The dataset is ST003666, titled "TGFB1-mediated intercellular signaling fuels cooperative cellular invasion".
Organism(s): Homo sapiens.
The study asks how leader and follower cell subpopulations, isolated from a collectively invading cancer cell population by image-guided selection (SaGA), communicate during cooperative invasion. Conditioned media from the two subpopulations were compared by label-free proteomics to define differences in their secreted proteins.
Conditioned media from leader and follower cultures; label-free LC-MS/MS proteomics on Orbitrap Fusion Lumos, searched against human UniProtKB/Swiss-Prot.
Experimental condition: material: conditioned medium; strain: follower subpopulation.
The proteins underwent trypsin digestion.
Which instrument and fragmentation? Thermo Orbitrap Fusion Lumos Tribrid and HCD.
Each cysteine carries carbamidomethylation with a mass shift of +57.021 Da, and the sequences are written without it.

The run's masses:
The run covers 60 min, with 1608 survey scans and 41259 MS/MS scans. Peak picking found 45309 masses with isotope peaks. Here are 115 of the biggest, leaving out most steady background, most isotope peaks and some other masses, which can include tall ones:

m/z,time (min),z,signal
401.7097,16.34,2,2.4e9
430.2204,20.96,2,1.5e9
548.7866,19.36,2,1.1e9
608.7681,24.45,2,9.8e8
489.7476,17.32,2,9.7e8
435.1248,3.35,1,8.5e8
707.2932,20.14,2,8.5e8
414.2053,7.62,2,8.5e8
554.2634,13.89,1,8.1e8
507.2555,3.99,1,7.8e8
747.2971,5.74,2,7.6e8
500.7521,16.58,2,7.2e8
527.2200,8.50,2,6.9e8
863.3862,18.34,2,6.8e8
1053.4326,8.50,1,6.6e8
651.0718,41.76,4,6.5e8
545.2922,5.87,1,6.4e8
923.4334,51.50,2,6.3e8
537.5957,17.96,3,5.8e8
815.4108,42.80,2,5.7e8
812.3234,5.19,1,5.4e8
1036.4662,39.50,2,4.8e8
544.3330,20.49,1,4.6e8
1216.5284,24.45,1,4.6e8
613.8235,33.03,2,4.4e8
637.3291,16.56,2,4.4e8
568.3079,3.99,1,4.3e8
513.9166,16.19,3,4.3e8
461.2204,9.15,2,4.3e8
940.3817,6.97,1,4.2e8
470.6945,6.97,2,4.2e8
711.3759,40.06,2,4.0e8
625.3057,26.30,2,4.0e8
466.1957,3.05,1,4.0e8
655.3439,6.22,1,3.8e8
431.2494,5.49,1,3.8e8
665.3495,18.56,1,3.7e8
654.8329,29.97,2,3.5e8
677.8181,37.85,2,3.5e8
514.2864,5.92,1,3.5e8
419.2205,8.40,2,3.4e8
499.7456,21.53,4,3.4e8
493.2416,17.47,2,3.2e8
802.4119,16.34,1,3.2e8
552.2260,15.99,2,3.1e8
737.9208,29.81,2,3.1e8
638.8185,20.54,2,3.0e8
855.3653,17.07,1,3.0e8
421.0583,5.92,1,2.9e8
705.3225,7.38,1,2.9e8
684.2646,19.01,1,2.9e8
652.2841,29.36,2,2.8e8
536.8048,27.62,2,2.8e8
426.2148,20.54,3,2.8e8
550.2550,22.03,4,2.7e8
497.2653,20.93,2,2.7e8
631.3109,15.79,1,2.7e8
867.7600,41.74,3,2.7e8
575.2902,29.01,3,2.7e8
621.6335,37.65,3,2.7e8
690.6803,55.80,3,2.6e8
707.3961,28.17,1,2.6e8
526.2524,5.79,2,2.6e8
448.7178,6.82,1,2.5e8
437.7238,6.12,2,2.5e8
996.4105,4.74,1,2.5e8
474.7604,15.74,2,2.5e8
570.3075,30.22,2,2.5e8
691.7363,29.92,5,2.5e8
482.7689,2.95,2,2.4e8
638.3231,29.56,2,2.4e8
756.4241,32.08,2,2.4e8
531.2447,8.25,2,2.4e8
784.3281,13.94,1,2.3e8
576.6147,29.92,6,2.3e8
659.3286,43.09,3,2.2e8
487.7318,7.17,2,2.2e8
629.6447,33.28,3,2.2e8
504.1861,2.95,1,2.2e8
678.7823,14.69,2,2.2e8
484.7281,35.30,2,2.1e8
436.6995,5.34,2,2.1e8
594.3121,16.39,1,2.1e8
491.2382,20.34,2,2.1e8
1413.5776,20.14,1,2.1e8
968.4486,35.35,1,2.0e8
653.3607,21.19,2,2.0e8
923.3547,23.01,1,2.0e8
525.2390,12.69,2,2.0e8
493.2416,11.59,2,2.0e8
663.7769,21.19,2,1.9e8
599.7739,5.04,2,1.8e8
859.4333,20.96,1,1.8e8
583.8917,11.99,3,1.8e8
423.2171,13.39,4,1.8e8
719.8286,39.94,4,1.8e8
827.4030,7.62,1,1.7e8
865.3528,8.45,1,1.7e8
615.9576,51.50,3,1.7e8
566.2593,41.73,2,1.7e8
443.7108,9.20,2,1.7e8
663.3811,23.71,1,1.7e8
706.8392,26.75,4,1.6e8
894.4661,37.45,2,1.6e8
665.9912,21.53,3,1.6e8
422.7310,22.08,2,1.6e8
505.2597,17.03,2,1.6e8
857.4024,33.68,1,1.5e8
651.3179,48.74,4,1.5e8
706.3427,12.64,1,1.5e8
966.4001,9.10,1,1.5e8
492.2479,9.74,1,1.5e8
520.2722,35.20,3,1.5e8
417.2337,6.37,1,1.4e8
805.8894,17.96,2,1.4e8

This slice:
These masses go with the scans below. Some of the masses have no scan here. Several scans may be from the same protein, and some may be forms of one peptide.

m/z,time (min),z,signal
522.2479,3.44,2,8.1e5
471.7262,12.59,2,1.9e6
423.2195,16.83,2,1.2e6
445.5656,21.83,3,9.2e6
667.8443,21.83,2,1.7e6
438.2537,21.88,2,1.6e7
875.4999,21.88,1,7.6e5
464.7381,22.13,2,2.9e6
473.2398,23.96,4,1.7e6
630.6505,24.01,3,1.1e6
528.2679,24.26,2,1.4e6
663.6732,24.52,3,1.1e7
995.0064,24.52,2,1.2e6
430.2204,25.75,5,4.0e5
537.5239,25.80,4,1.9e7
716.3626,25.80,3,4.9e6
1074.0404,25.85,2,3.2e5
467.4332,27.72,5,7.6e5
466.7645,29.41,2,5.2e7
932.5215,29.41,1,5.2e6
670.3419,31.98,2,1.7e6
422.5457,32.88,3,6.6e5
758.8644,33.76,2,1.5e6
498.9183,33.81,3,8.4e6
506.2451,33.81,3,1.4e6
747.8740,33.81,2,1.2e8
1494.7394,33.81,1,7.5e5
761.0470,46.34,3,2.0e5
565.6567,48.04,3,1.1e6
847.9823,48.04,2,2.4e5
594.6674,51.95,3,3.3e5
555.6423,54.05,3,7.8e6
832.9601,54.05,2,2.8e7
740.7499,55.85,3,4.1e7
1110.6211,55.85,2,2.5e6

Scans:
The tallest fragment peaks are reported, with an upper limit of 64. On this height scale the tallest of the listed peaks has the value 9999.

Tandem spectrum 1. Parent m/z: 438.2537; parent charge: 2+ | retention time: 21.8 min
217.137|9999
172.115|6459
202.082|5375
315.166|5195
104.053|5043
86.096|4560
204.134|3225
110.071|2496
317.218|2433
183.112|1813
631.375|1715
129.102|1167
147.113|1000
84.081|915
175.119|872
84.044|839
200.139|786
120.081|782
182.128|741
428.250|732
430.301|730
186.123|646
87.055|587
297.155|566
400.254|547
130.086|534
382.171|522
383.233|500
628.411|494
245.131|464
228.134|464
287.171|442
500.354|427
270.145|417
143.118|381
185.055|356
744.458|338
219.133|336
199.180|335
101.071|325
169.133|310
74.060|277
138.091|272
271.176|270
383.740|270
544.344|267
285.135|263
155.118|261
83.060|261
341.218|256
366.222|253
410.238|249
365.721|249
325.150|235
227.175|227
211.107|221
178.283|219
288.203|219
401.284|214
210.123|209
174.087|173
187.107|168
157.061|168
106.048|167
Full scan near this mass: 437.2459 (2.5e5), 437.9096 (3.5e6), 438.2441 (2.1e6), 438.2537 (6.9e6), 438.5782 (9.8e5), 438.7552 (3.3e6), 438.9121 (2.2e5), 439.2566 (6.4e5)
Fragment matches: 147.113 (y_1 +K), 204.134 (y_2 +G), 317.218 (y_3 +L), 430.301 (y_4 +L), 544.344 (y_5 +N), 631.375 (y_6 +S), 744.458 (y_7 +I), 245.131 (b_2 +MI), 129.102 (y_1-H2O), 130.086 (y_1-NH3), 186.123 (y_2-H2O), 187.107 (y_2-NH3), 217.137 (a_2), 174.087 (int SN-CO), 199.180 (int LL-CO), 200.139 (int NL-CO), 202.082 (int SN), 227.175 (int LL), 228.134 (int NL), 297.155 (int ISN-H2O), 315.166 (int ISN), 341.218 (int NLL), 428.250 (int ISNL), 84.081 (Imm-K-NH3), 86.096 (Imm-L/I), 87.055 (Imm-N), 104.053 (Imm-M)
Peptide: MISNLLGK
Estimated probability: 0.99

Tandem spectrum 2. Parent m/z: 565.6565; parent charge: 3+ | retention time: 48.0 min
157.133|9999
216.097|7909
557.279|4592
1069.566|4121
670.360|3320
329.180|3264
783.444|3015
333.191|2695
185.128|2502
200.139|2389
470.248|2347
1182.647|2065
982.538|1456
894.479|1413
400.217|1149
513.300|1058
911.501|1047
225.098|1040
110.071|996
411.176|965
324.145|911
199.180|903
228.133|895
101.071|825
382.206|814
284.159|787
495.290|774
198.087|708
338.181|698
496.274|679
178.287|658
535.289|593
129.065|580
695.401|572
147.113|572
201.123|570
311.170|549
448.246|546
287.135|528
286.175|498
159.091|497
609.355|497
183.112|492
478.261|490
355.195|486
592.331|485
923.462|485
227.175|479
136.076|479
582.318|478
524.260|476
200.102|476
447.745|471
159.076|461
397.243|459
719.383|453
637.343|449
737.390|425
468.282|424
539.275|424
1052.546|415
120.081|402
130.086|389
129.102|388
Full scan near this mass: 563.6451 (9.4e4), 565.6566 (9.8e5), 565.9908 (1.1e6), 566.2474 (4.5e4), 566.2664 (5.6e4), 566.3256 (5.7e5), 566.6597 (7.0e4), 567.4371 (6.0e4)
Fragment matches: 147.113 (y_1 +K), 333.191 (y_2 +W), 470.248 (y_3 +H), 557.279 (y_4 +S), 670.360 (y_5 +I), 783.444 (y_6 +L), 911.501 (y_7 +Q), 982.538 (y_8 +A), 1069.566 (y_9 +S), 535.289 (y_9 2+), 1182.647 (y_10 +L), 185.128 (b_2 +AL), 286.175 (b_3 +T), 400.217 (b_4 +N), 513.300 (b_5 +I), 129.102 (y_1-H2O), 130.086 (y_1-NH3), 539.275 (y_4-H2O), 894.479 (y_7-NH3), 447.745 (y_7-NH3 2+), 1052.546 (y_9-NH3), 382.206 (b_4-H2O), 495.290 (b_5-H2O), 496.274 (b_5-NH3), 609.355 (b_6-NH3), 695.401 (b_7-H2O), 157.133 (a_2), 159.076 (int SA), 183.112 (int LS-H2O), 198.087 (int TN-H2O), 199.180 (int IL-CO), 200.102 (int AQ), 200.139 (int NI-CO), 201.123 (int LS), 216.097 (int TN), 225.098 (int SH), 227.175 (int IL), 228.133 (int NI), 287.135 (int SAQ), 311.170 (int LTN-H2O), 324.145 (int HW), 329.180 (int LTN), 338.181 (int ISH), 411.176 (int SHW), 524.260 (int ISHW), 101.071 (Imm-Q), 110.071 (Imm-H), 159.091 (Imm-W)
Peptide: ALTNILSAQLISHWK
Estimated probability: 0.99

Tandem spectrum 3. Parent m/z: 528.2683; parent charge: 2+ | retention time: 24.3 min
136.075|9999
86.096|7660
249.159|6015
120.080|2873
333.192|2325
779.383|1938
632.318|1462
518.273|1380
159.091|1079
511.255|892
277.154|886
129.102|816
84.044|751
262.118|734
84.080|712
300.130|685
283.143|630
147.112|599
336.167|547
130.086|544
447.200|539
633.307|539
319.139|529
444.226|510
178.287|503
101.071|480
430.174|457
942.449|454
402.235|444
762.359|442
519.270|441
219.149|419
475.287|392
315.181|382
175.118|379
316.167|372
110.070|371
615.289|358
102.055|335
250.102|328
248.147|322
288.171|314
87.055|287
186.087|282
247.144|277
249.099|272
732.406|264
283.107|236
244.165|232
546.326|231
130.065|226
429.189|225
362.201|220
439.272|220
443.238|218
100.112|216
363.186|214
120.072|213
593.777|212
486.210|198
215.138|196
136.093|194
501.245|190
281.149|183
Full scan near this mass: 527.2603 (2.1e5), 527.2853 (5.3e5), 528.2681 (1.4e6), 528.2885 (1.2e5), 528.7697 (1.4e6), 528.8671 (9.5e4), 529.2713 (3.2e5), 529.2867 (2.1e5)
Fragment matches: 147.112 (y_1 +K), 333.192 (y_2 +W), 518.273 (y_4 +GQ), 632.318 (y_5 +N), 779.383 (y_6 +F), 942.449 (y_7 +Y), 277.154 (b_2 +LY), 129.102 (y_1-H2O), 130.086 (y_1-NH3), 315.181 (y_2-H2O), 316.167 (y_2-NH3), 443.238 (y_3-H2O), 444.226 (y_3-NH3), 501.245 (y_4-NH3), 615.289 (y_5-NH3), 762.359 (y_6-NH3), 249.159 (a_2), 519.270 (prec-H2O 2+), 186.087 (int GQ), 262.118 (int FN), 300.130 (int NGQ), 319.139 (int FNG), 447.200 (int FNGQ), 486.210 (int NGQW), 84.044 (Imm-Q-NH3), 84.080 (Imm-K-NH3), 86.096 (Imm-L/I), 87.055 (Imm-N), 101.071 (Imm-Q), 120.080 (Imm-F), 136.075 (Imm-Y), 159.091 (Imm-W)
Peptide: LYFNGQWK
Estimated probability: 0.99

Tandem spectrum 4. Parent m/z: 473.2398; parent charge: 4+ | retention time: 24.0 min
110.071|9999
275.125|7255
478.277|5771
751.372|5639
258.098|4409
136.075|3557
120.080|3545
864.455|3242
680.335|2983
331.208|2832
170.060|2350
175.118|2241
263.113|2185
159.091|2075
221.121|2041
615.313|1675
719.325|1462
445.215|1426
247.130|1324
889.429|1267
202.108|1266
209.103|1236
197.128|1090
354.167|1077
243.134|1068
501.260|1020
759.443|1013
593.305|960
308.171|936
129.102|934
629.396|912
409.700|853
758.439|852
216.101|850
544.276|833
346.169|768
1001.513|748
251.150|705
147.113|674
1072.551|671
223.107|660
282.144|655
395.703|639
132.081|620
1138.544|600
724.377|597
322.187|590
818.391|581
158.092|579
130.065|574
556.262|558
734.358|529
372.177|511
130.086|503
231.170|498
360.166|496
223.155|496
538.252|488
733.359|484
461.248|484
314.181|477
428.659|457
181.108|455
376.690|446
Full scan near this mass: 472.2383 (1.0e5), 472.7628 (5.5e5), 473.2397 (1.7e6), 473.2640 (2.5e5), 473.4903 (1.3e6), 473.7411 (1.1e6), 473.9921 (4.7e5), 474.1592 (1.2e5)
Fragment matches: 175.118 (y_1 +R), 331.208 (y_3 +GV), 478.277 (y_4 +F), 593.305 (y_5 +D), 680.335 (y_6 +S), 751.372 (y_7 +A), 864.455 (y_8 +L), 1001.513 (y_9 +H), 501.260 (y_9 2+), 1072.551 (y_10 +A), 275.125 (b_2 +HH), 372.177 (b_3 +P), 556.262 (b_5 +PS), 719.325 (b_6 +Y), 360.166 (b_6 2+), 818.391 (b_7 +V), 409.700 (b_7 2+), 889.429 (b_8 +A), 445.215 (b_8 2+), 158.092 (y_1-NH3), 314.181 (y_3-NH3), 461.248 (y_4-NH3), 733.359 (y_7-H2O), 354.167 (b_3-H2O), 538.252 (b_5-H2O), 247.130 (a_2), 181.108 (int AH-CO), 209.103 (int AH), 223.155 (int HL-CO), 251.150 (int HL), 282.144 (int PPS), 308.171 (int VAH), 322.187 (int AHL), 544.276 (int PPSYV), 615.313 (int PPSYVA), 110.071 (Imm-H), 120.080 (Imm-F), 136.075 (Imm-Y)
Peptide: HHPPSYVAHLASDFGVR
Estimated probability: 0.99

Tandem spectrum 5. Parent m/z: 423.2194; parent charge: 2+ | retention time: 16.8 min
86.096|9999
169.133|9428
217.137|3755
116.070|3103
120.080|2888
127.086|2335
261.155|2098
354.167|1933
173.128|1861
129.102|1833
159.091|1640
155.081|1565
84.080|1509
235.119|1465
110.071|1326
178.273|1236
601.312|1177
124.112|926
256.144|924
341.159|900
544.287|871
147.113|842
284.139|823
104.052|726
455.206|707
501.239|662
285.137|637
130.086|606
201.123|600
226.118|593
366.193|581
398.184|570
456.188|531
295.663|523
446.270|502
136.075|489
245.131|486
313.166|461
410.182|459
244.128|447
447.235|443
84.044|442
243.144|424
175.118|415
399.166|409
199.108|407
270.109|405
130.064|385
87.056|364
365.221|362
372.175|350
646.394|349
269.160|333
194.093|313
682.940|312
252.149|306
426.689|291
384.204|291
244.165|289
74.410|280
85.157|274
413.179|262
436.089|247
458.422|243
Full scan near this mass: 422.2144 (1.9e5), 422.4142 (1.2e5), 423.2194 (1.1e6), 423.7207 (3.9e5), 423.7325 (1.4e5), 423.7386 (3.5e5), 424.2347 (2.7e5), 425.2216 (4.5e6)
Fragment matches: 147.113 (y_1 +K), 261.155 (y_2 +N), 447.235 (y_3 +W), 544.287 (y_4 +P), 601.312 (y_5 +G), 245.131 (b_2 +LM), 129.102 (y_1-H2O), 130.086 (y_1-NH3), 243.144 (y_2-H2O), 244.128 (y_2-NH3), 284.139 (b_3-H2O), 217.137 (a_2), 341.159 (int GPW), 398.184 (int PWN), 455.206 (int GPWN), 84.080 (Imm-K-NH3), 86.096 (Imm-L/I), 87.056 (Imm-N), 104.052 (Imm-M), 159.091 (Imm-W)
Peptide: LMGPWNK
Estimated probability: 0.85

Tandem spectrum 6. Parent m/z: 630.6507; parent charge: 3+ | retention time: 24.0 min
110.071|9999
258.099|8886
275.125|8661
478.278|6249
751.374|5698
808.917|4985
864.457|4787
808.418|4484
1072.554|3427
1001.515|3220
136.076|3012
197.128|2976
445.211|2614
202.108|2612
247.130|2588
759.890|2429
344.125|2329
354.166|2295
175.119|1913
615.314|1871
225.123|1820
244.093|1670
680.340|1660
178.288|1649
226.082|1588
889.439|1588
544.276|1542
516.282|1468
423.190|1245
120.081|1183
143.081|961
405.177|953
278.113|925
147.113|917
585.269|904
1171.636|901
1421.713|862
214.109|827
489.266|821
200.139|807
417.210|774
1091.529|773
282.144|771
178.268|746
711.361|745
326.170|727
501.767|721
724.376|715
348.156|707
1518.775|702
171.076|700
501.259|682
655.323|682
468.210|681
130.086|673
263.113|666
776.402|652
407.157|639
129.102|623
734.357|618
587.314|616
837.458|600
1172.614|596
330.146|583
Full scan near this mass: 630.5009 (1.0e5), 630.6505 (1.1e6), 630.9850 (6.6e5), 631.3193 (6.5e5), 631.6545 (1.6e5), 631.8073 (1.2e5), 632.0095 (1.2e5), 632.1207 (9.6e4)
Same neutral mass as scan 4, at another charge and at about the same time. Shared peaks include that scan's y_1, y_4, y_6, y_7, y_8, y_9, y_9 2+ and y_10.
Fragment matches: 175.119 (y_1 +R), 478.278 (y_4 +FGV), 680.340 (y_6 +SD), 751.374 (y_7 +A), 864.457 (y_8 +L), 1001.515 (y_9 +H), 501.259 (y_9 2+), 1072.554 (y_10 +A), 1171.636 (y_11 +V), 1421.713 (y_13 +SY), 711.361 (y_13 2+), 1518.775 (y_14 +P), 759.890 (y_14 2+), 808.418 (y_15 2+ +P), 275.125 (b_2 +HH), 889.439 (b_8), 734.357 (y_7-NH3), 354.166 (b_3-H2O), 247.130 (a_2), 282.144 (int PPS), 330.146 (int PSY-H2O), 348.156 (int PSY), 407.157 (int SDFG), 445.211 (int PPSY), 544.276 (int PPSYV), 615.314 (int PPSYVA), 655.323 (int PSYVAH), 110.071 (Imm-H), 120.081 (Imm-F), 136.076 (Imm-Y), 808.917 (y_15 2+ isotope)
Peptide: HHPPSYVAHLASDFGVR
Estimated probability: 0.99

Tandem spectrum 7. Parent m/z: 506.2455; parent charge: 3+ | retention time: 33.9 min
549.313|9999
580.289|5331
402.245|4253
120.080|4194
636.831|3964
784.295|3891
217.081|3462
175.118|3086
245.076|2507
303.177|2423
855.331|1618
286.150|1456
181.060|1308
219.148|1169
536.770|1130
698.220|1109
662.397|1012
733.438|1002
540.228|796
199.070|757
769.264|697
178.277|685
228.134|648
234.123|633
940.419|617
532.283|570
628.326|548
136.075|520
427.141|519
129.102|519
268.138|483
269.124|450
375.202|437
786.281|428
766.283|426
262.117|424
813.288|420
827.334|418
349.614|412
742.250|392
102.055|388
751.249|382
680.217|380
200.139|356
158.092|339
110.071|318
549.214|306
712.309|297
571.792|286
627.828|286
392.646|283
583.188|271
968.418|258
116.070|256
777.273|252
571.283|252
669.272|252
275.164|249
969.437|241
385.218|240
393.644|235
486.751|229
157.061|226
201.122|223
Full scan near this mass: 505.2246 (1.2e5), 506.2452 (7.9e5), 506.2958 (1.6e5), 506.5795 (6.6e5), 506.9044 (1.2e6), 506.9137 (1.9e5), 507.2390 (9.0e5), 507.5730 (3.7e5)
Fragment matches: 175.118 (y_1 +R), 303.177 (y_2 +Q), 402.245 (y_3 +V), 549.313 (y_4 +F), 662.397 (y_5 +I), 733.438 (y_6 +A), 536.770 (y_9 2+ +TTD(na)), 580.289 (y_10 2+ +S), 636.831 (y_11 2+ +I), 245.076 (b_2 +DE), 784.295 (b_7), 855.331 (b_8 +A), 968.418 (b_9 +I), 158.092 (y_1-NH3), 286.150 (y_2-NH3), 385.218 (y_3-NH3), 532.283 (y_4-NH3), 571.283 (y_10-H2O 2+), 627.828 (y_11-H2O 2+), 766.283 (b_7-H2O), 217.081 (a_2), 827.334 (a_8), 940.419 (a_9), 200.139 (int VQ-CO), 201.122 (int IS), 228.134 (int VQ), 375.202 (int FVQ), 427.141 (int STTD(na)), 102.055 (Imm-E), 120.080 (Imm-F)
Peptide: DEISTTDAIFVQR with a sodium ion in place of a proton (+21.982 Da) (unlocalised)
Estimated probability: 0.90

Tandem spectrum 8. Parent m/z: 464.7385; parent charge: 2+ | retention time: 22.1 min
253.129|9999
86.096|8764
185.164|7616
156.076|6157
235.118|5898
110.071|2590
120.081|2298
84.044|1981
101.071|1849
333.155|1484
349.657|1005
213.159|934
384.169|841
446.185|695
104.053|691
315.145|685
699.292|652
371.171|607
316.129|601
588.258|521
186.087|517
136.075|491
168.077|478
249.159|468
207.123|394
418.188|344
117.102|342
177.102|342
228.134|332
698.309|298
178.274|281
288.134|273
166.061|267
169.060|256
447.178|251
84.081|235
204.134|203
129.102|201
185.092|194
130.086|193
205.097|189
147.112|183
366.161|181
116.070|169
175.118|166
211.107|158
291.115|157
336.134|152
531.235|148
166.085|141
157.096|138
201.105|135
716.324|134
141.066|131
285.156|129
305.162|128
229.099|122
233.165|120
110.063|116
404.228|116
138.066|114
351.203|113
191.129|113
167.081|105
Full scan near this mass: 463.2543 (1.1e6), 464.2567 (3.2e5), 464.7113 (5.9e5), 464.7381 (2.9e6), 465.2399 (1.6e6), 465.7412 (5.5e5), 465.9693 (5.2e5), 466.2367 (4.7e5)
Fragment matches: 156.076 (y_1 +H), 253.129 (y_2 +P), 384.169 (y_3 +M), 531.235 (y_4 +F), 588.258 (y_5 +G), 213.159 (b_2 +LV), 138.066 (y_1-H2O), 235.118 (y_2-H2O), 366.161 (y_3-H2O), 699.292 (y_6-NH3), 185.164 (a_2), 177.102 (int GF-CO), 186.087 (int QG), 201.105 (int MP-CO), 205.097 (int GF), 228.134 (int VQ), 229.099 (int MP), 285.156 (int VQG), 333.155 (int QGF), 84.044 (Imm-Q-NH3), 86.096 (Imm-L/I), 101.071 (Imm-Q), 104.053 (Imm-M), 110.071 (Imm-H), 120.081 (Imm-F)
Peptide: LVQGFMPH
Estimated probability: 0.99

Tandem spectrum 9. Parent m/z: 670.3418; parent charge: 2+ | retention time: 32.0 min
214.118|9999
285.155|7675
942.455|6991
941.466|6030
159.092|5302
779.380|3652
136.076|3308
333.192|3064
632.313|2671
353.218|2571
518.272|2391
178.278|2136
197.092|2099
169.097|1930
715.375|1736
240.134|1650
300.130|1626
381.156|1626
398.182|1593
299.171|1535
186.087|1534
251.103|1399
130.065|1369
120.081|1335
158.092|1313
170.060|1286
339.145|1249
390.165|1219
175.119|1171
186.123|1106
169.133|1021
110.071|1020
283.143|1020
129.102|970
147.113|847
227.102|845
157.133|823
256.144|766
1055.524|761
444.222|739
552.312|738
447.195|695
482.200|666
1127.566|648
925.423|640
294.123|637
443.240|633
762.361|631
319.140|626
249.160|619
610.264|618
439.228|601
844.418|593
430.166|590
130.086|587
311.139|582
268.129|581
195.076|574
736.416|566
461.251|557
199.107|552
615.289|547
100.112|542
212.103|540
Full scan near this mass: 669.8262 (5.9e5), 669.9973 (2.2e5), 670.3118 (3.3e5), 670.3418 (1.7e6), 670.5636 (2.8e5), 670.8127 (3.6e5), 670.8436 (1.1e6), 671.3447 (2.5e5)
Relative to scan 3, this peptide measures about 284.15 Da heavier. Shared peaks include scan 3's y_1, y_2, y_4, y_5 and y_6.
Fragment matches: 147.113 (y_1 +K), 333.192 (y_2 +W), 461.251 (y_3 +Q), 518.272 (y_4 +G), 632.313 (y_5 +N), 779.380 (y_6 +F), 1055.524 (y_8 +LY), 214.118 (b_2 +VN), 285.155 (b_3 +A), 129.102 (y_1-H2O), 130.086 (y_1-NH3), 443.240 (y_3-H2O), 444.222 (y_3-NH3), 615.289 (y_5-NH3), 762.361 (y_6-NH3), 925.423 (y_7-NH3), 197.092 (b_2-NH3), 268.129 (b_3-NH3), 186.123 (a_2), 158.092 (int NA-CO), 186.087 (int NA), 283.143 (int YF-CO), 299.171 (int NAL), 300.130 (int NGQ), 311.139 (int YF), 319.140 (int FNG), 447.195 (int FNGQ), 482.200 (int YFNG), 120.081 (Imm-F), 136.076 (Imm-Y), 159.092 (Imm-W)
Peptide: VNALYFNGQWK
Estimated probability: 0.99

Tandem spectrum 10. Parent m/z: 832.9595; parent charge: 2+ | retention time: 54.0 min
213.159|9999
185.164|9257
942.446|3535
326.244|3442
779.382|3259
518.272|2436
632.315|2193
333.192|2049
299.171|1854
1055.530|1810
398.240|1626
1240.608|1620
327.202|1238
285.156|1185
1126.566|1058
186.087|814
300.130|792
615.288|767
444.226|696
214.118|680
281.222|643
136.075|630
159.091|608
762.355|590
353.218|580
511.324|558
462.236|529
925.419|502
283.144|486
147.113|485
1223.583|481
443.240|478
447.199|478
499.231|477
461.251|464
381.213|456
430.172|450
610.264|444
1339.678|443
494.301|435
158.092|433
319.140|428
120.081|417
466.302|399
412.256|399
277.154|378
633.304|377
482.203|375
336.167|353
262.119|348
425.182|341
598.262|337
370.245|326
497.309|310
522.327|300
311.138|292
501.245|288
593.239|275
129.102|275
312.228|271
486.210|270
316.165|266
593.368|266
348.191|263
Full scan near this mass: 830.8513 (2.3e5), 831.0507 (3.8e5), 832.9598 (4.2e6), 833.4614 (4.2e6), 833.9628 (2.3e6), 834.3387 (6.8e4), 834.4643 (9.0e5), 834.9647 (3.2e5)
Compared with scan 9, this peptide measures about 325.24 Da heavier. The peaks in common include scan 9's y_1, y_2, y_3, y_4, y_5, y_6 and y_8.
Fragment matches: 147.113 (y_1 +K), 333.192 (y_2 +W), 461.251 (y_3 +Q), 518.272 (y_4 +G), 632.315 (y_5 +N), 779.382 (y_6 +F), 942.446 (y_7 +Y), 1055.530 (y_8 +L), 1126.566 (y_9 +A), 1240.608 (y_10 +N), 1339.678 (y_11 +V), 213.159 (b_2 +LV), 326.244 (b_3 +L), 129.102 (y_1-H2O), 316.165 (y_2-NH3), 443.240 (y_3-H2O), 444.226 (y_3-NH3), 501.245 (y_4-NH3), 615.288 (y_5-NH3), 762.355 (y_6-NH3), 925.419 (y_7-NH3), 1223.583 (y_10-NH3), 522.327 (b_5-NH3), 593.368 (b_6-NH3), 185.164 (a_2), 158.092 (int NA-CO), 186.087 (int NA), 214.118 (int VN), 262.119 (int FN), 277.154 (int LY), 283.144 (int YF-CO), 285.156 (int VNA), 299.171 (int NAL), 300.130 (int NGQ), 311.138 (int YF), 312.228 (int VLV), 319.140 (int FNG), 327.202 (int LVN), 348.191 (int ALY), 398.240 (int LVNA), 425.182 (int YFN), 447.199 (int FNGQ), 462.236 (int NALY), 482.203 (int YFNG), 486.210 (int NGQW), 120.081 (Imm-F), 136.075 (Imm-Y), 159.091 (Imm-W)
Peptide: LVLVNALYFNGQWK
Estimated probability: 0.99

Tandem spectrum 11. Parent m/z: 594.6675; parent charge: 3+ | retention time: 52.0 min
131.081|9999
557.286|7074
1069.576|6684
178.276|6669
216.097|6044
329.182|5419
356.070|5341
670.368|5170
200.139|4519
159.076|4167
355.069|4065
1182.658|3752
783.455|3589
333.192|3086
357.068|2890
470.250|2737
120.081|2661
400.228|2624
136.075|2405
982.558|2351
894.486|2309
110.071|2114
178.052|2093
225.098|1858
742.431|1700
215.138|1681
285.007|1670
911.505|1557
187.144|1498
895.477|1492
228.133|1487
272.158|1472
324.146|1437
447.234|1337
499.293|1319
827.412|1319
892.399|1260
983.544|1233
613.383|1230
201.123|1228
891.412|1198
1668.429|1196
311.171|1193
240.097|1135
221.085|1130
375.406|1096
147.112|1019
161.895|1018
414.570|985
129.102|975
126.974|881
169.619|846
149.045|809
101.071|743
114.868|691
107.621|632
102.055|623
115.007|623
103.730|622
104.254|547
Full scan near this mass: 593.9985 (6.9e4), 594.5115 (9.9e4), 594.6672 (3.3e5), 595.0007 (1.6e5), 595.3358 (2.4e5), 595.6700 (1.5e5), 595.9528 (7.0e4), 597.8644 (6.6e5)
Relative to scan 2, this peptide measures about 87.03 Da heavier. Recurring here: scan 2's y_2, y_3, y_4, y_5, y_6, y_7, y_9 and y_10. Moved by the same mass: that scan's b_2 to 272.158 (b_3 here).
Fragment matches: 147.112 (y_1 +K), 333.192 (y_2 +W), 470.250 (y_3 +H), 557.286 (y_4 +S), 670.368 (y_5 +I), 783.455 (y_6 +L), 911.505 (y_7 +Q), 1069.576 (y_9 +SA), 1182.658 (y_10 +L), 159.076 (b_2 +SA), 272.158 (b_3 +L), 129.102 (y_1-H2O), 894.486 (y_7-NH3), 131.081 (a_2), 187.144 (int LT-CO), 200.139 (int NI-CO), 201.123 (int LS), 215.138 (int LT), 216.097 (int TN), 225.098 (int SH), 228.133 (int NI), 311.171 (int LTN-H2O), 324.146 (int HW), 329.182 (int LTN), 101.071 (Imm-Q), 110.071 (Imm-H)
Peptide: SALTNILSAQLISHWK
Estimated probability: 0.99

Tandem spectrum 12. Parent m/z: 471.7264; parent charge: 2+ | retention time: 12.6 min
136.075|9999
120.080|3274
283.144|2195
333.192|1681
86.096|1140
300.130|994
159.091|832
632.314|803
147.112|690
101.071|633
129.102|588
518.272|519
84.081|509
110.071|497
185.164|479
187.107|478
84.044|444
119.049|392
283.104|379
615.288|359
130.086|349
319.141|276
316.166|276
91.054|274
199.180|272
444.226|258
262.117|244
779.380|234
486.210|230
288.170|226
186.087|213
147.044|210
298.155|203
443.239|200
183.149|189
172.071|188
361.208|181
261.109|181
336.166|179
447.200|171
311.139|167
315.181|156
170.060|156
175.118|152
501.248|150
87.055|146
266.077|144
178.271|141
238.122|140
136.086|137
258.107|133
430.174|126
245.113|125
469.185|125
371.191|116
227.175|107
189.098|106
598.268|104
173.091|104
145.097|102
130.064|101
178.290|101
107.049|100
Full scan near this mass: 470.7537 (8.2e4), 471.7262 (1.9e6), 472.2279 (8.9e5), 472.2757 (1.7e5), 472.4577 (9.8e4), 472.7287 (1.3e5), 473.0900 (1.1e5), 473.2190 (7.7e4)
Relative to scan 3, the neutral mass is about 113.08 Da lighter. Recurring here: scan 3's y_1, y_2, y_4, y_5 and y_6.
Fragment matches: 147.112 (y_1 +K), 333.192 (y_2 +W), 518.272 (y_4 +GQ), 632.314 (y_5 +N), 779.380 (y_6 +F), 311.139 (b_2 +YF), 129.102 (y_1-H2O), 130.086 (y_1-NH3), 315.181 (y_2-H2O), 316.166 (y_2-NH3), 443.239 (y_3-H2O), 444.226 (y_3-NH3), 501.248 (y_4-NH3), 615.288 (y_5-NH3), 283.144 (a_2), 172.071 (int NG), 186.087 (int GQ), 262.117 (int FN), 300.130 (int NGQ), 319.141 (int FNG), 447.200 (int FNGQ), 486.210 (int NGQW), 84.044 (Imm-Q-NH3), 84.081 (Imm-K-NH3), 87.055 (Imm-N), 101.071 (Imm-Q), 120.080 (Imm-F), 136.075 (Imm-Y), 159.091 (Imm-W)
Peptide: YFNGQWK
Estimated probability: 0.99

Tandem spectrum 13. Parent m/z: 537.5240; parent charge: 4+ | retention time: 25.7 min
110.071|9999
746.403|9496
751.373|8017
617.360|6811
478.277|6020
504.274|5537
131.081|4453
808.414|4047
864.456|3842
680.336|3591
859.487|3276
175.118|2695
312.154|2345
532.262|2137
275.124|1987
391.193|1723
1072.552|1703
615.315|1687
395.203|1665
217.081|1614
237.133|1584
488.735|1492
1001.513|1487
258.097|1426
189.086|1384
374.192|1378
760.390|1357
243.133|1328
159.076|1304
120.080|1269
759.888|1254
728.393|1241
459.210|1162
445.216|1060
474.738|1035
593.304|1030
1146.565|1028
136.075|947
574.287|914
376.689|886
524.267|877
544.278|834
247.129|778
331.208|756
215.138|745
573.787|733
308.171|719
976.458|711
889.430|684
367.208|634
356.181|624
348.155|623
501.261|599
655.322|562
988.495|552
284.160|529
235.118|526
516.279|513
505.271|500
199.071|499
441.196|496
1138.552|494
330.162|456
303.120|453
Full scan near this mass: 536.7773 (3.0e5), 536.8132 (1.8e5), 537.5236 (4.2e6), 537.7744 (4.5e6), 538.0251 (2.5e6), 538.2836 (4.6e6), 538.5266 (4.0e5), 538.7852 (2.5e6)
Against scan 6, the neutral mass is about 257.14 Da heavier. Recurring here: that scan's y_6, y_7, y_8, y_9, y_9 2+, y_10, y_14 2+ and y_15 2+. Shifted by that mass: scan 6's b_2 to 532.262 (b_5 here), b_8 to 1146.565 (b_11 here).
Fragment matches: 175.118 (y_1 +R), 331.208 (y_3 +GV), 478.277 (y_4 +F), 593.304 (y_5 +D), 680.336 (y_6 +S), 751.373 (y_7 +A), 864.456 (y_8 +L), 1001.513 (y_9 +H), 501.261 (y_9 2+), 1072.552 (y_10 +A), 759.888 (y_14 2+), 808.414 (y_15 2+ +P), 159.076 (b_2 +SA), 395.203 (b_4 +VH), 532.262 (b_5 +H), 976.458 (b_9), 488.735 (b_9 2+), 1146.565 (b_11 +VA), 573.787 (b_11 2+), 131.081 (a_2), 367.208 (a_4), 235.118 (int HP), 237.133 (int VH), 247.129 (int HH-CO), 275.124 (int HH), 308.171 (int AVH), 348.155 (int PSY), 374.192 (int VHH), 544.278 (int PPSYV), 615.315 (int PPSYVA), 655.322 (int PSYVAH), 110.071 (Imm-H), 120.080 (Imm-F), 136.075 (Imm-Y), 574.287 (b_11 2+ isotope), 760.390 (y_14 2+ isotope)
Peptide: SAVHHPPSYVAHLASDFGVR
Estimated probability: 0.99

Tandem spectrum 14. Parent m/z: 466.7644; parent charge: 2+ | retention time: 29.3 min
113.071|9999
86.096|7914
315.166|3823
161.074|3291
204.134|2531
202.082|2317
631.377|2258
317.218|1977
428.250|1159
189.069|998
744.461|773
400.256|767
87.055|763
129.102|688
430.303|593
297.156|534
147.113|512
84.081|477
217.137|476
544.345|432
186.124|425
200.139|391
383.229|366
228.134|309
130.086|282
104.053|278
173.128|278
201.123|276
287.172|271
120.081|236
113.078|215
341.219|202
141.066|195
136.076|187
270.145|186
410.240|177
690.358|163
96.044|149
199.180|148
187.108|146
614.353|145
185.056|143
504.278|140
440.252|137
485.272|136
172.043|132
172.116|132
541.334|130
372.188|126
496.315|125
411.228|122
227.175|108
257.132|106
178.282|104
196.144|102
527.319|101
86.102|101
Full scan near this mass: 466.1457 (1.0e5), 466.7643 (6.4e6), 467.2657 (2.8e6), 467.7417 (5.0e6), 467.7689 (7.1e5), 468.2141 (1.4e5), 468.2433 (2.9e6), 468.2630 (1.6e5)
Against scan 1, the neutral mass is about 57.02 Da heavier. The peaks in common include that scan's y_1, y_2, y_3, y_4, y_5, y_6 and y_7.
Fragment matches: 147.113 (y_1 +K), 204.134 (y_2 +G), 317.218 (y_3 +L), 430.303 (y_4 +L), 544.345 (y_5 +N), 631.377 (y_6 +S), 744.461 (y_7 +I), 189.069 (b_2 +GM), 129.102 (y_1-H2O), 130.086 (y_1-NH3), 186.124 (y_2-H2O), 187.108 (y_2-NH3), 527.319 (y_5-NH3), 614.353 (y_6-NH3), 161.074 (a_2), 173.128 (int IS-CO), 199.180 (int LL-CO), 200.139 (int NL-CO), 201.123 (int IS), 202.082 (int SN), 227.175 (int LL), 228.134 (int NL), 297.156 (int ISN-H2O), 315.166 (int ISN), 341.219 (int NLL), 428.250 (int ISNL), 84.081 (Imm-K-NH3), 86.096 (Imm-L/I), 87.055 (Imm-N), 104.053 (Imm-M)
Peptide: GMISNLLGK
Estimated probability: 0.99

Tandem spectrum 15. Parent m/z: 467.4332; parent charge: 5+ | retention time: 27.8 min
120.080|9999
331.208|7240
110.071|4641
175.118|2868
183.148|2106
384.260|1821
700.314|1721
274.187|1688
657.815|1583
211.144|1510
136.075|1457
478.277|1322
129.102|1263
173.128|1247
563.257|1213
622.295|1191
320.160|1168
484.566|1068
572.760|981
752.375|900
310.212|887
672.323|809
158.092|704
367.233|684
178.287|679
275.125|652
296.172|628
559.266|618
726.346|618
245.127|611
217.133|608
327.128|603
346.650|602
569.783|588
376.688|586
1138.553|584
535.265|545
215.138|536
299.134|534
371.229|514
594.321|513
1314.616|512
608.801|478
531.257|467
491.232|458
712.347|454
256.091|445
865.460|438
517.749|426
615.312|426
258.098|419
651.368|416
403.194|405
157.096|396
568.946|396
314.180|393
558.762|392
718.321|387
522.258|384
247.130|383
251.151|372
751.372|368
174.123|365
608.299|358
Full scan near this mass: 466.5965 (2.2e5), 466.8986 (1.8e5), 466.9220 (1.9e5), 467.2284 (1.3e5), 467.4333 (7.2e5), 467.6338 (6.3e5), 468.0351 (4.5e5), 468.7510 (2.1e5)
Against scan 13, the neutral mass is about 186.06 Da heavier. Recurring here: that scan's y_1, y_3, y_4 and y_7. Shifted by that mass: scan 13's b_5 to 718.321 (b_7 here).
Fragment matches: 175.118 (y_1 +R), 274.187 (y_2 +V), 331.208 (y_3 +G), 478.277 (y_4 +F), 751.372 (y_7 +ASD), 718.321 (b_7), 158.092 (y_1-NH3), 314.180 (y_3-NH3), 256.091 (b_3-H2O), 327.128 (b_4-H2O), 563.257 (b_6-H2O), 700.314 (b_7-H2O), 491.232 (b_10-H2O 2+), 572.760 (b_11-H2O 2+), 622.295 (b_12-H2O 2+), 1314.616 (b_13-H2O), 657.815 (b_13-H2O 2+), 726.346 (b_14-H2O 2+), 129.102 (int GV-CO), 157.096 (int GV), 247.130 (int HH-CO), 251.151 (int HL), 275.125 (int HH), 615.312 (int PPSYVA), 110.071 (Imm-H), 120.080 (Imm-F), 136.075 (Imm-Y)
Peptide: EGSAVHHPPSYVAHLASDFGVR
Estimated probability: 0.90

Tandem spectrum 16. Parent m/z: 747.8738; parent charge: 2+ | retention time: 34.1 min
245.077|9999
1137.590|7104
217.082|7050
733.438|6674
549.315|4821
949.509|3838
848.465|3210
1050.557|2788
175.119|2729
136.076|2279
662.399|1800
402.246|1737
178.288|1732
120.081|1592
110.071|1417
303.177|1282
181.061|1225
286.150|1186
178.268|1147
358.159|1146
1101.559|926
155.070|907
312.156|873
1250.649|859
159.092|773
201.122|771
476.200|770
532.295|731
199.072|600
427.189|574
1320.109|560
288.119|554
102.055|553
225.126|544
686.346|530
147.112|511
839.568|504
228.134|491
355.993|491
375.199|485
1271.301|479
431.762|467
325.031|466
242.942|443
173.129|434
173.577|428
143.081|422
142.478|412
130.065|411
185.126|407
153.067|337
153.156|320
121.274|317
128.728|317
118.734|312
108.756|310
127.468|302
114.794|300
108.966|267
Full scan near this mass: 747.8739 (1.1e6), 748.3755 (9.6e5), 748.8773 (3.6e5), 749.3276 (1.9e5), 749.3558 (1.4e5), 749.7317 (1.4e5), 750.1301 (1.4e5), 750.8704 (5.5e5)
Against scan 7, the neutral mass is about 21.98 Da lighter. The peaks in common include that scan's b_2, y_1, y_2, y_3, y_4, y_5 and y_6.
Fragment matches: 175.119 (y_1 +R), 303.177 (y_2 +Q), 402.246 (y_3 +V), 549.315 (y_4 +F), 662.399 (y_5 +I), 733.438 (y_6 +A), 848.465 (y_7 +D), 949.509 (y_8 +T), 1050.557 (y_9 +T), 1137.590 (y_10 +S), 245.077 (b_2 +DE), 358.159 (b_3 +I), 286.150 (y_2-NH3), 217.082 (a_2), 173.129 (int IS-CO), 185.126 (int AI), 201.122 (int IS), 228.134 (int VQ), 288.119 (int TDA), 375.199 (int FVQ), 102.055 (Imm-E), 120.081 (Imm-F)
Peptide: DEISTTDAIFVQR
Estimated probability: 0.99

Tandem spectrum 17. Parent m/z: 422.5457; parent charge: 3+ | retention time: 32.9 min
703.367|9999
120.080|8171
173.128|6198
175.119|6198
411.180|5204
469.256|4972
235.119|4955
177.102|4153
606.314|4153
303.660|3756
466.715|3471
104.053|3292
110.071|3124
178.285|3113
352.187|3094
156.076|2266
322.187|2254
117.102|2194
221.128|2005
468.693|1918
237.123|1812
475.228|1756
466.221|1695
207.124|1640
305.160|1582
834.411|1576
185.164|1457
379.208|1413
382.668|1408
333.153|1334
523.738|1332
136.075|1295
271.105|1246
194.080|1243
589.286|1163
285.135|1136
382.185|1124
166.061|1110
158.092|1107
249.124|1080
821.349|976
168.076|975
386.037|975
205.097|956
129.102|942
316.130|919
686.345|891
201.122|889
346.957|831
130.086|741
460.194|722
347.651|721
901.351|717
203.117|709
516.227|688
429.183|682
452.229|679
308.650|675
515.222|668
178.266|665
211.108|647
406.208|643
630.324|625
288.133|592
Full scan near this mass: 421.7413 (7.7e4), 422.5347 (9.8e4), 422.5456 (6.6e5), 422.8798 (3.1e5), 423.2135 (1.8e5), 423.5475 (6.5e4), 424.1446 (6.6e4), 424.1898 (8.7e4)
Fragment matches: 175.119 (y_1 +R), 322.187 (y_2 +F), 469.256 (y_3 +F), 606.314 (y_4 +H), 303.660 (y_4 2+), 703.367 (y_5 +P), 352.187 (y_5 2+), 834.411 (y_6 +M), 158.092 (y_1-NH3), 305.160 (y_2-NH3), 452.229 (y_3-NH3), 589.286 (y_4-NH3), 686.345 (y_5-NH3), 211.108 (b_2-NH3), 177.102 (int GF-CO), 205.097 (int GF), 207.124 (int PH-CO), 235.119 (int PH), 285.135 (int HF), 333.153 (int QGF), 382.185 (int PHF), 104.053 (Imm-M), 110.071 (Imm-H), 120.080 (Imm-F)
Peptide: VQGFMPHFFR
Estimated probability: 0.99

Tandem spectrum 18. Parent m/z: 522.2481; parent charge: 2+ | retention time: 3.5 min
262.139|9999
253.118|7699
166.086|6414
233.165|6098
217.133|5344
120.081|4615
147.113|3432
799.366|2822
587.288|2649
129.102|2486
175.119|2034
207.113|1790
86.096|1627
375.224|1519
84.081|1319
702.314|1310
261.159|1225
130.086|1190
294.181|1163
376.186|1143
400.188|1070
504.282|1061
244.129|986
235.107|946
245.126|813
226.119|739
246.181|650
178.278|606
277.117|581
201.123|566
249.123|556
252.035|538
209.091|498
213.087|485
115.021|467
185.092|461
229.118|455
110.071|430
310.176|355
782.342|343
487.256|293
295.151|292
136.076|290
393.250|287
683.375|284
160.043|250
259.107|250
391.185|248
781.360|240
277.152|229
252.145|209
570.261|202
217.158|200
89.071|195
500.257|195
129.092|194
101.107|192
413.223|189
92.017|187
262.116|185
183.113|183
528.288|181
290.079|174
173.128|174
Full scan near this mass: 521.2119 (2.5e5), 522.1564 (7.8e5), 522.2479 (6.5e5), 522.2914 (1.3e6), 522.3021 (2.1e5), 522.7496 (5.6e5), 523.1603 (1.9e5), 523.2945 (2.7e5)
Fragment matches: 175.119 (y_1 +R), 413.223 (y_3 +TH), 500.257 (y_4 +S), 587.288 (y_5 +S), 702.314 (y_6 +D), 799.366 (y_7 +P), 400.188 (y_7 2+), 245.126 (b_2 +PF), 295.151 (y_2-NH3), 570.261 (y_5-NH3), 781.360 (y_7-H2O), 782.342 (y_7-NH3), 391.185 (y_7-H2O 2+), 217.133 (a_2), 110.071 (Imm-H), 120.081 (Imm-F)
Peptide: PFPDSSTHR
Estimated probability: 0.99

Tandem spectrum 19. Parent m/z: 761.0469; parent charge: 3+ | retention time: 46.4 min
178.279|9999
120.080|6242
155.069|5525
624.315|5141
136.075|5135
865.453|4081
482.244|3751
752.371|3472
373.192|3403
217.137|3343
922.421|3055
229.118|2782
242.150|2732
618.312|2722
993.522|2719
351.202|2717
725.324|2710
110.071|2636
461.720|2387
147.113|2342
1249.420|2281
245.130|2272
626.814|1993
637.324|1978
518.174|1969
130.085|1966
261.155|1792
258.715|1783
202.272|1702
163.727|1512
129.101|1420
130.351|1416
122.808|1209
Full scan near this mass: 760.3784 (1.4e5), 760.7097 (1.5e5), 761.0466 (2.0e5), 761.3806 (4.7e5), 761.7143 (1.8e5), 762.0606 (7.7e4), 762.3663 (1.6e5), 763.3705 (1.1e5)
Fragment matches: 147.113 (y_1 +K), 351.202 (y_3 +GF), 482.244 (y_4 +M), 624.315 (y_6 +AA), 752.371 (y_7 +Q), 865.453 (y_8 +I), 993.522 (y_9 +Q), 245.130 (b_2 +ML), 373.192 (b_3 +Q), 129.101 (y_1-H2O), 130.085 (y_1-NH3), 217.137 (a_2), 242.150 (int LQ), 120.080 (Imm-F)
Peptide: MLQLTTGGETQQQIQAAMGFK
Estimated probability: 0.90

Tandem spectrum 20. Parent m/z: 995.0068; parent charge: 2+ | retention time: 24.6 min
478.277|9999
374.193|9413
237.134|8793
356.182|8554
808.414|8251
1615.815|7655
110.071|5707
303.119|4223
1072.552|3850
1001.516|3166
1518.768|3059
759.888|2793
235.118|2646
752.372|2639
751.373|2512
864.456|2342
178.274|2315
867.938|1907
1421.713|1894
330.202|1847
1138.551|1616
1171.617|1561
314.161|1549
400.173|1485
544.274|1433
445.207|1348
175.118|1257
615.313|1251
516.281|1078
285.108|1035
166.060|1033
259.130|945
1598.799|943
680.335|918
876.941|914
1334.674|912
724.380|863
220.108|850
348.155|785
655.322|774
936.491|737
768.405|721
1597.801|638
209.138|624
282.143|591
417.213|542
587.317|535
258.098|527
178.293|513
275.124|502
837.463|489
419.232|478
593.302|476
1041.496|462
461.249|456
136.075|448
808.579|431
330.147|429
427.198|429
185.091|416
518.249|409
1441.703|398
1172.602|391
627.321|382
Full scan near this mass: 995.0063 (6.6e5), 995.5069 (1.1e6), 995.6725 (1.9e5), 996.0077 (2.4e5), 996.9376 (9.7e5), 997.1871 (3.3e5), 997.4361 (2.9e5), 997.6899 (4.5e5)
Relative to scan 6, this peptide measures about 99.07 Da heavier. Recurring here: that scan's y_8, y_9, y_10, y_11, y_13, y_14, y_14 2+ and y_15 2+. Shifted by that mass: scan 6's b_2 to 374.193 (b_3 here).
Fragment matches: 175.118 (y_1 +R), 478.277 (y_4 +FGV), 593.302 (y_5 +D), 680.335 (y_6 +S), 751.373 (y_7 +A), 864.456 (y_8 +L), 1001.516 (y_9 +H), 1072.552 (y_10 +A), 1171.617 (y_11 +V), 1334.674 (y_12 +Y), 1421.713 (y_13 +S), 1518.768 (y_14 +P), 759.888 (y_14 2+), 1615.815 (y_15 +P), 808.414 (y_15 2+), 876.941 (y_16 2+ +H), 237.134 (b_2 +VH), 374.193 (b_3 +H), 461.249 (y_4-NH3), 1597.801 (y_15-H2O), 1598.799 (y_15-NH3), 867.938 (y_16-H2O 2+), 356.182 (b_3-H2O), 209.138 (a_2), 185.091 (int PS), 235.118 (int HP), 275.124 (int HH), 282.143 (int PPS), 348.155 (int PSY), 445.207 (int PPSY), 544.274 (int PPSYV), 615.313 (int PPSYVA), 655.322 (int PSYVAH), 110.071 (Imm-H), 136.075 (Imm-Y)
Peptide: VHHPPSYVAHLASDFGVR
Estimated probability: 0.99

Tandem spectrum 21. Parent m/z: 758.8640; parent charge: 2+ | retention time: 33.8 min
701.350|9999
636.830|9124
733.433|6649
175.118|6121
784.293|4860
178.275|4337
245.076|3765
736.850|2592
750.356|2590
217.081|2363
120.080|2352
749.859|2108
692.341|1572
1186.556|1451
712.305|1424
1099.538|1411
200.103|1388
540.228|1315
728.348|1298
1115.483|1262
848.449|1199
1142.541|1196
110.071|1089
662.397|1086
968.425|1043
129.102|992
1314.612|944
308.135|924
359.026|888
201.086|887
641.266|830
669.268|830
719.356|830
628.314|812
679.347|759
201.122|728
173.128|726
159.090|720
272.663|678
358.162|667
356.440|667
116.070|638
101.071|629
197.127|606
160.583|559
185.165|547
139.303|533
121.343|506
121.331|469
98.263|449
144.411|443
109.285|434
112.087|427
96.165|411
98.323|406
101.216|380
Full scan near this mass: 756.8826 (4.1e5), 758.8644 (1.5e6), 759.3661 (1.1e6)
Same neutral mass and time as scan 7, whose b_2, b_7, b_9, y_5, y_6 and y_11 2+ are here too. So it is probably the same peptide, although on its own this scan gives no match.
Fragment matches: -
Peptide: unassigned

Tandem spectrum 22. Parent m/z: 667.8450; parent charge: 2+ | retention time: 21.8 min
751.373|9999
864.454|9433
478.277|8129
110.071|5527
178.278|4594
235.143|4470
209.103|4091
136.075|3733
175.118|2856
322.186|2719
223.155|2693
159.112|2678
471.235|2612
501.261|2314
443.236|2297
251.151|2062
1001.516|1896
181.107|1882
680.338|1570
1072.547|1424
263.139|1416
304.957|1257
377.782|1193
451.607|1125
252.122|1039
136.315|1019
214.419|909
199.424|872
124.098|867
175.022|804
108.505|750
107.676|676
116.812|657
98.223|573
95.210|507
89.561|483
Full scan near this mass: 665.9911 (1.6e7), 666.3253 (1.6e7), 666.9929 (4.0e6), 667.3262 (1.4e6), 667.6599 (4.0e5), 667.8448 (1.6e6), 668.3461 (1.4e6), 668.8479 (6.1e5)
Against scan 4, this peptide measures about 555.25 Da lighter. Shared peaks include scan 4's y_1, y_4, y_6, y_7, y_8, y_9, y_9 2+ and y_10. Shifted by that mass: scan 4's b_7 to 263.139 (b_2 here).
Fragment matches: 175.118 (y_1 +R), 478.277 (y_4 +FGV), 680.338 (y_6 +SD), 751.373 (y_7 +A), 864.454 (y_8 +L), 1001.516 (y_9 +H), 501.261 (y_9 2+), 1072.547 (y_10 +A), 263.139 (b_2 +YV), 471.235 (b_4 +AH), 235.143 (a_2), 181.107 (int AH-CO), 209.103 (int AH), 223.155 (int HL-CO), 251.151 (int HL), 322.186 (int AHL), 110.071 (Imm-H), 136.075 (Imm-Y)
Peptide: YVAHLASDFGVR
Estimated probability: 0.99

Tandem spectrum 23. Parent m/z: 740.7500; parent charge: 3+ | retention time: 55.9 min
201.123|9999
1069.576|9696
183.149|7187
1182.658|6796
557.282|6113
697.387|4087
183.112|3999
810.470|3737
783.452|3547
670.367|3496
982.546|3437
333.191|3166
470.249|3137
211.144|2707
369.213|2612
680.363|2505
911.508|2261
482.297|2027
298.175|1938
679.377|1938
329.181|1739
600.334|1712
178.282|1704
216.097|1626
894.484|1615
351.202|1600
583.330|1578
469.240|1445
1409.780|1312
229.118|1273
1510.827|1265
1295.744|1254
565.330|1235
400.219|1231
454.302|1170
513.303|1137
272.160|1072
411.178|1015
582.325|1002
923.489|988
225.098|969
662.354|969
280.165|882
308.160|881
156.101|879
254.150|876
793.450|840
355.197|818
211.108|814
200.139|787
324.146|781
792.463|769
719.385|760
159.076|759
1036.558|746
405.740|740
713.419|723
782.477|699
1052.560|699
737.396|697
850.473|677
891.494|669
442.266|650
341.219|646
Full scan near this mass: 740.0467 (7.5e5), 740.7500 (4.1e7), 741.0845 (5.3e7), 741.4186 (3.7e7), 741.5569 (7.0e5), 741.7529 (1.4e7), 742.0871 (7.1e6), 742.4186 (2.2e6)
Relative to scan 11, the neutral mass is about 438.25 Da heavier. Shared peaks include scan 11's y_2, y_3, y_4, y_5, y_6, y_7, y_9 and y_10.
Fragment matches: 333.191 (y_2 +WK), 470.249 (y_3 +H), 557.282 (y_4 +S), 670.367 (y_5 +I), 783.452 (y_6 +L), 911.508 (y_7 +Q), 982.546 (y_8 +A), 1069.576 (y_9 +S), 1182.658 (y_10 +L), 1295.744 (y_11 +I), 1409.780 (y_12 +N), 1510.827 (y_13 +T), 891.494 (y_16 2+ +SAL), 229.118 (b_2 +EV), 894.484 (y_7-NH3), 1052.560 (y_9-NH3), 211.108 (b_2-H2O), 308.160 (b_3-H2O), 793.450 (b_8-H2O), 201.123 (a_2), 298.175 (a_3), 159.076 (int SA), 183.149 (int PL-CO), 211.144 (int PL), 216.097 (int TN), 225.098 (int SH), 254.150 (int LSA-H2O), 272.160 (int LSA), 324.146 (int HW), 329.181 (int LTN), 341.219 (int NIL), 369.213 (int PLSA), 400.219 (int ALTN), 411.178 (int SHW), 442.266 (int LTNI), 482.297 (int PLSAL)
Peptide: EVPLSALTNILSAQLISHWK
Estimated probability: 0.99

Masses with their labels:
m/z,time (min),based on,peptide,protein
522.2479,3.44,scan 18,PFPDSSTHR,SERPINE1
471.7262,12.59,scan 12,YFNGQWK,SERPINE1
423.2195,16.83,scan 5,LMGPWNK,SERPINE1
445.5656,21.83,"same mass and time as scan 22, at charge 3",YVAHLASDFGVR,SERPINE1
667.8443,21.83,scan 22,YVAHLASDFGVR,SERPINE1
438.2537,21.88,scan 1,MISNLLGK,SERPINE1
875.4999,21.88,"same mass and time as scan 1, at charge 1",MISNLLGK,SERPINE1
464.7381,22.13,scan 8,LVQGFMPH,SERPINE1
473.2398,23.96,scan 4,HHPPSYVAHLASDFGVR,SERPINE1
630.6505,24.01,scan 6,HHPPSYVAHLASDFGVR,SERPINE1
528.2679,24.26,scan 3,LYFNGQWK,SERPINE1
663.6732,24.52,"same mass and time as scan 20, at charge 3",VHHPPSYVAHLASDFGVR,SERPINE1
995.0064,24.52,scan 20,VHHPPSYVAHLASDFGVR,SERPINE1
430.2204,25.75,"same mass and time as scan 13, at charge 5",SAVHHPPSYVAHLASDFGVR,SERPINE1
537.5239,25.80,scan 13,SAVHHPPSYVAHLASDFGVR,SERPINE1
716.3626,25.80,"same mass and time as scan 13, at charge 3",SAVHHPPSYVAHLASDFGVR,SERPINE1
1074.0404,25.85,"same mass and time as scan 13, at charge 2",SAVHHPPSYVAHLASDFGVR,SERPINE1
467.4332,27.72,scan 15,EGSAVHHPPSYVAHLASDFGVR,SERPINE1
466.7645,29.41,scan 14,GMISNLLGK,SERPINE1
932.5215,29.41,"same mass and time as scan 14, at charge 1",GMISNLLGK,SERPINE1
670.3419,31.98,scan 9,VNALYFNGQWK,SERPINE1
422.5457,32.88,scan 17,VQGFMPHFFR,SERPINE1
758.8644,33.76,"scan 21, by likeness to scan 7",DEISTTDAIFVQR + a sodium ion in place of a proton (+21.982 Da) (site open),SERPINE1
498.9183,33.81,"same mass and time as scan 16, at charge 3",DEISTTDAIFVQR,SERPINE1
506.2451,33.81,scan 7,"DEISTTDAIFVQR and a sodium ion in place of a proton (+21.982 Da), position not fixed by the fragments",SERPINE1
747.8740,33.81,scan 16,DEISTTDAIFVQR,SERPINE1
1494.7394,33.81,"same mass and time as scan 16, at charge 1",DEISTTDAIFVQR,SERPINE1
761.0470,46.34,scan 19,MLQLTTGGETQQQIQAAMGFK,SERPINE1
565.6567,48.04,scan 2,ALTNILSAQLISHWK,SERPINE1
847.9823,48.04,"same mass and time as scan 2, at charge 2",ALTNILSAQLISHWK,SERPINE1
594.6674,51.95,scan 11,SALTNILSAQLISHWK,SERPINE1
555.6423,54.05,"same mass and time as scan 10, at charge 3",LVLVNALYFNGQWK,SERPINE1
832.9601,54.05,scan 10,LVLVNALYFNGQWK,SERPINE1
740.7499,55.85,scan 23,EVPLSALTNILSAQLISHWK,SERPINE1
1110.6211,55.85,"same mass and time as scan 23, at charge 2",EVPLSALTNILSAQLISHWK,SERPINE1

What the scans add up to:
- Scans 1, 2, 3, 4, 5, 6, 7, 8, 9, 10, 11, 12, 13, 14, 15, 16, 17, 18, 19, 20, 22 and 23: 20 peptides of Plasminogen activator inhibitor 1 (SERPINE1, P05121). These scans cover residues 20-41, 68-88, 105-124, 128-138, 169-177, 186-199, 201-209 and 267-286 of its 402 residues.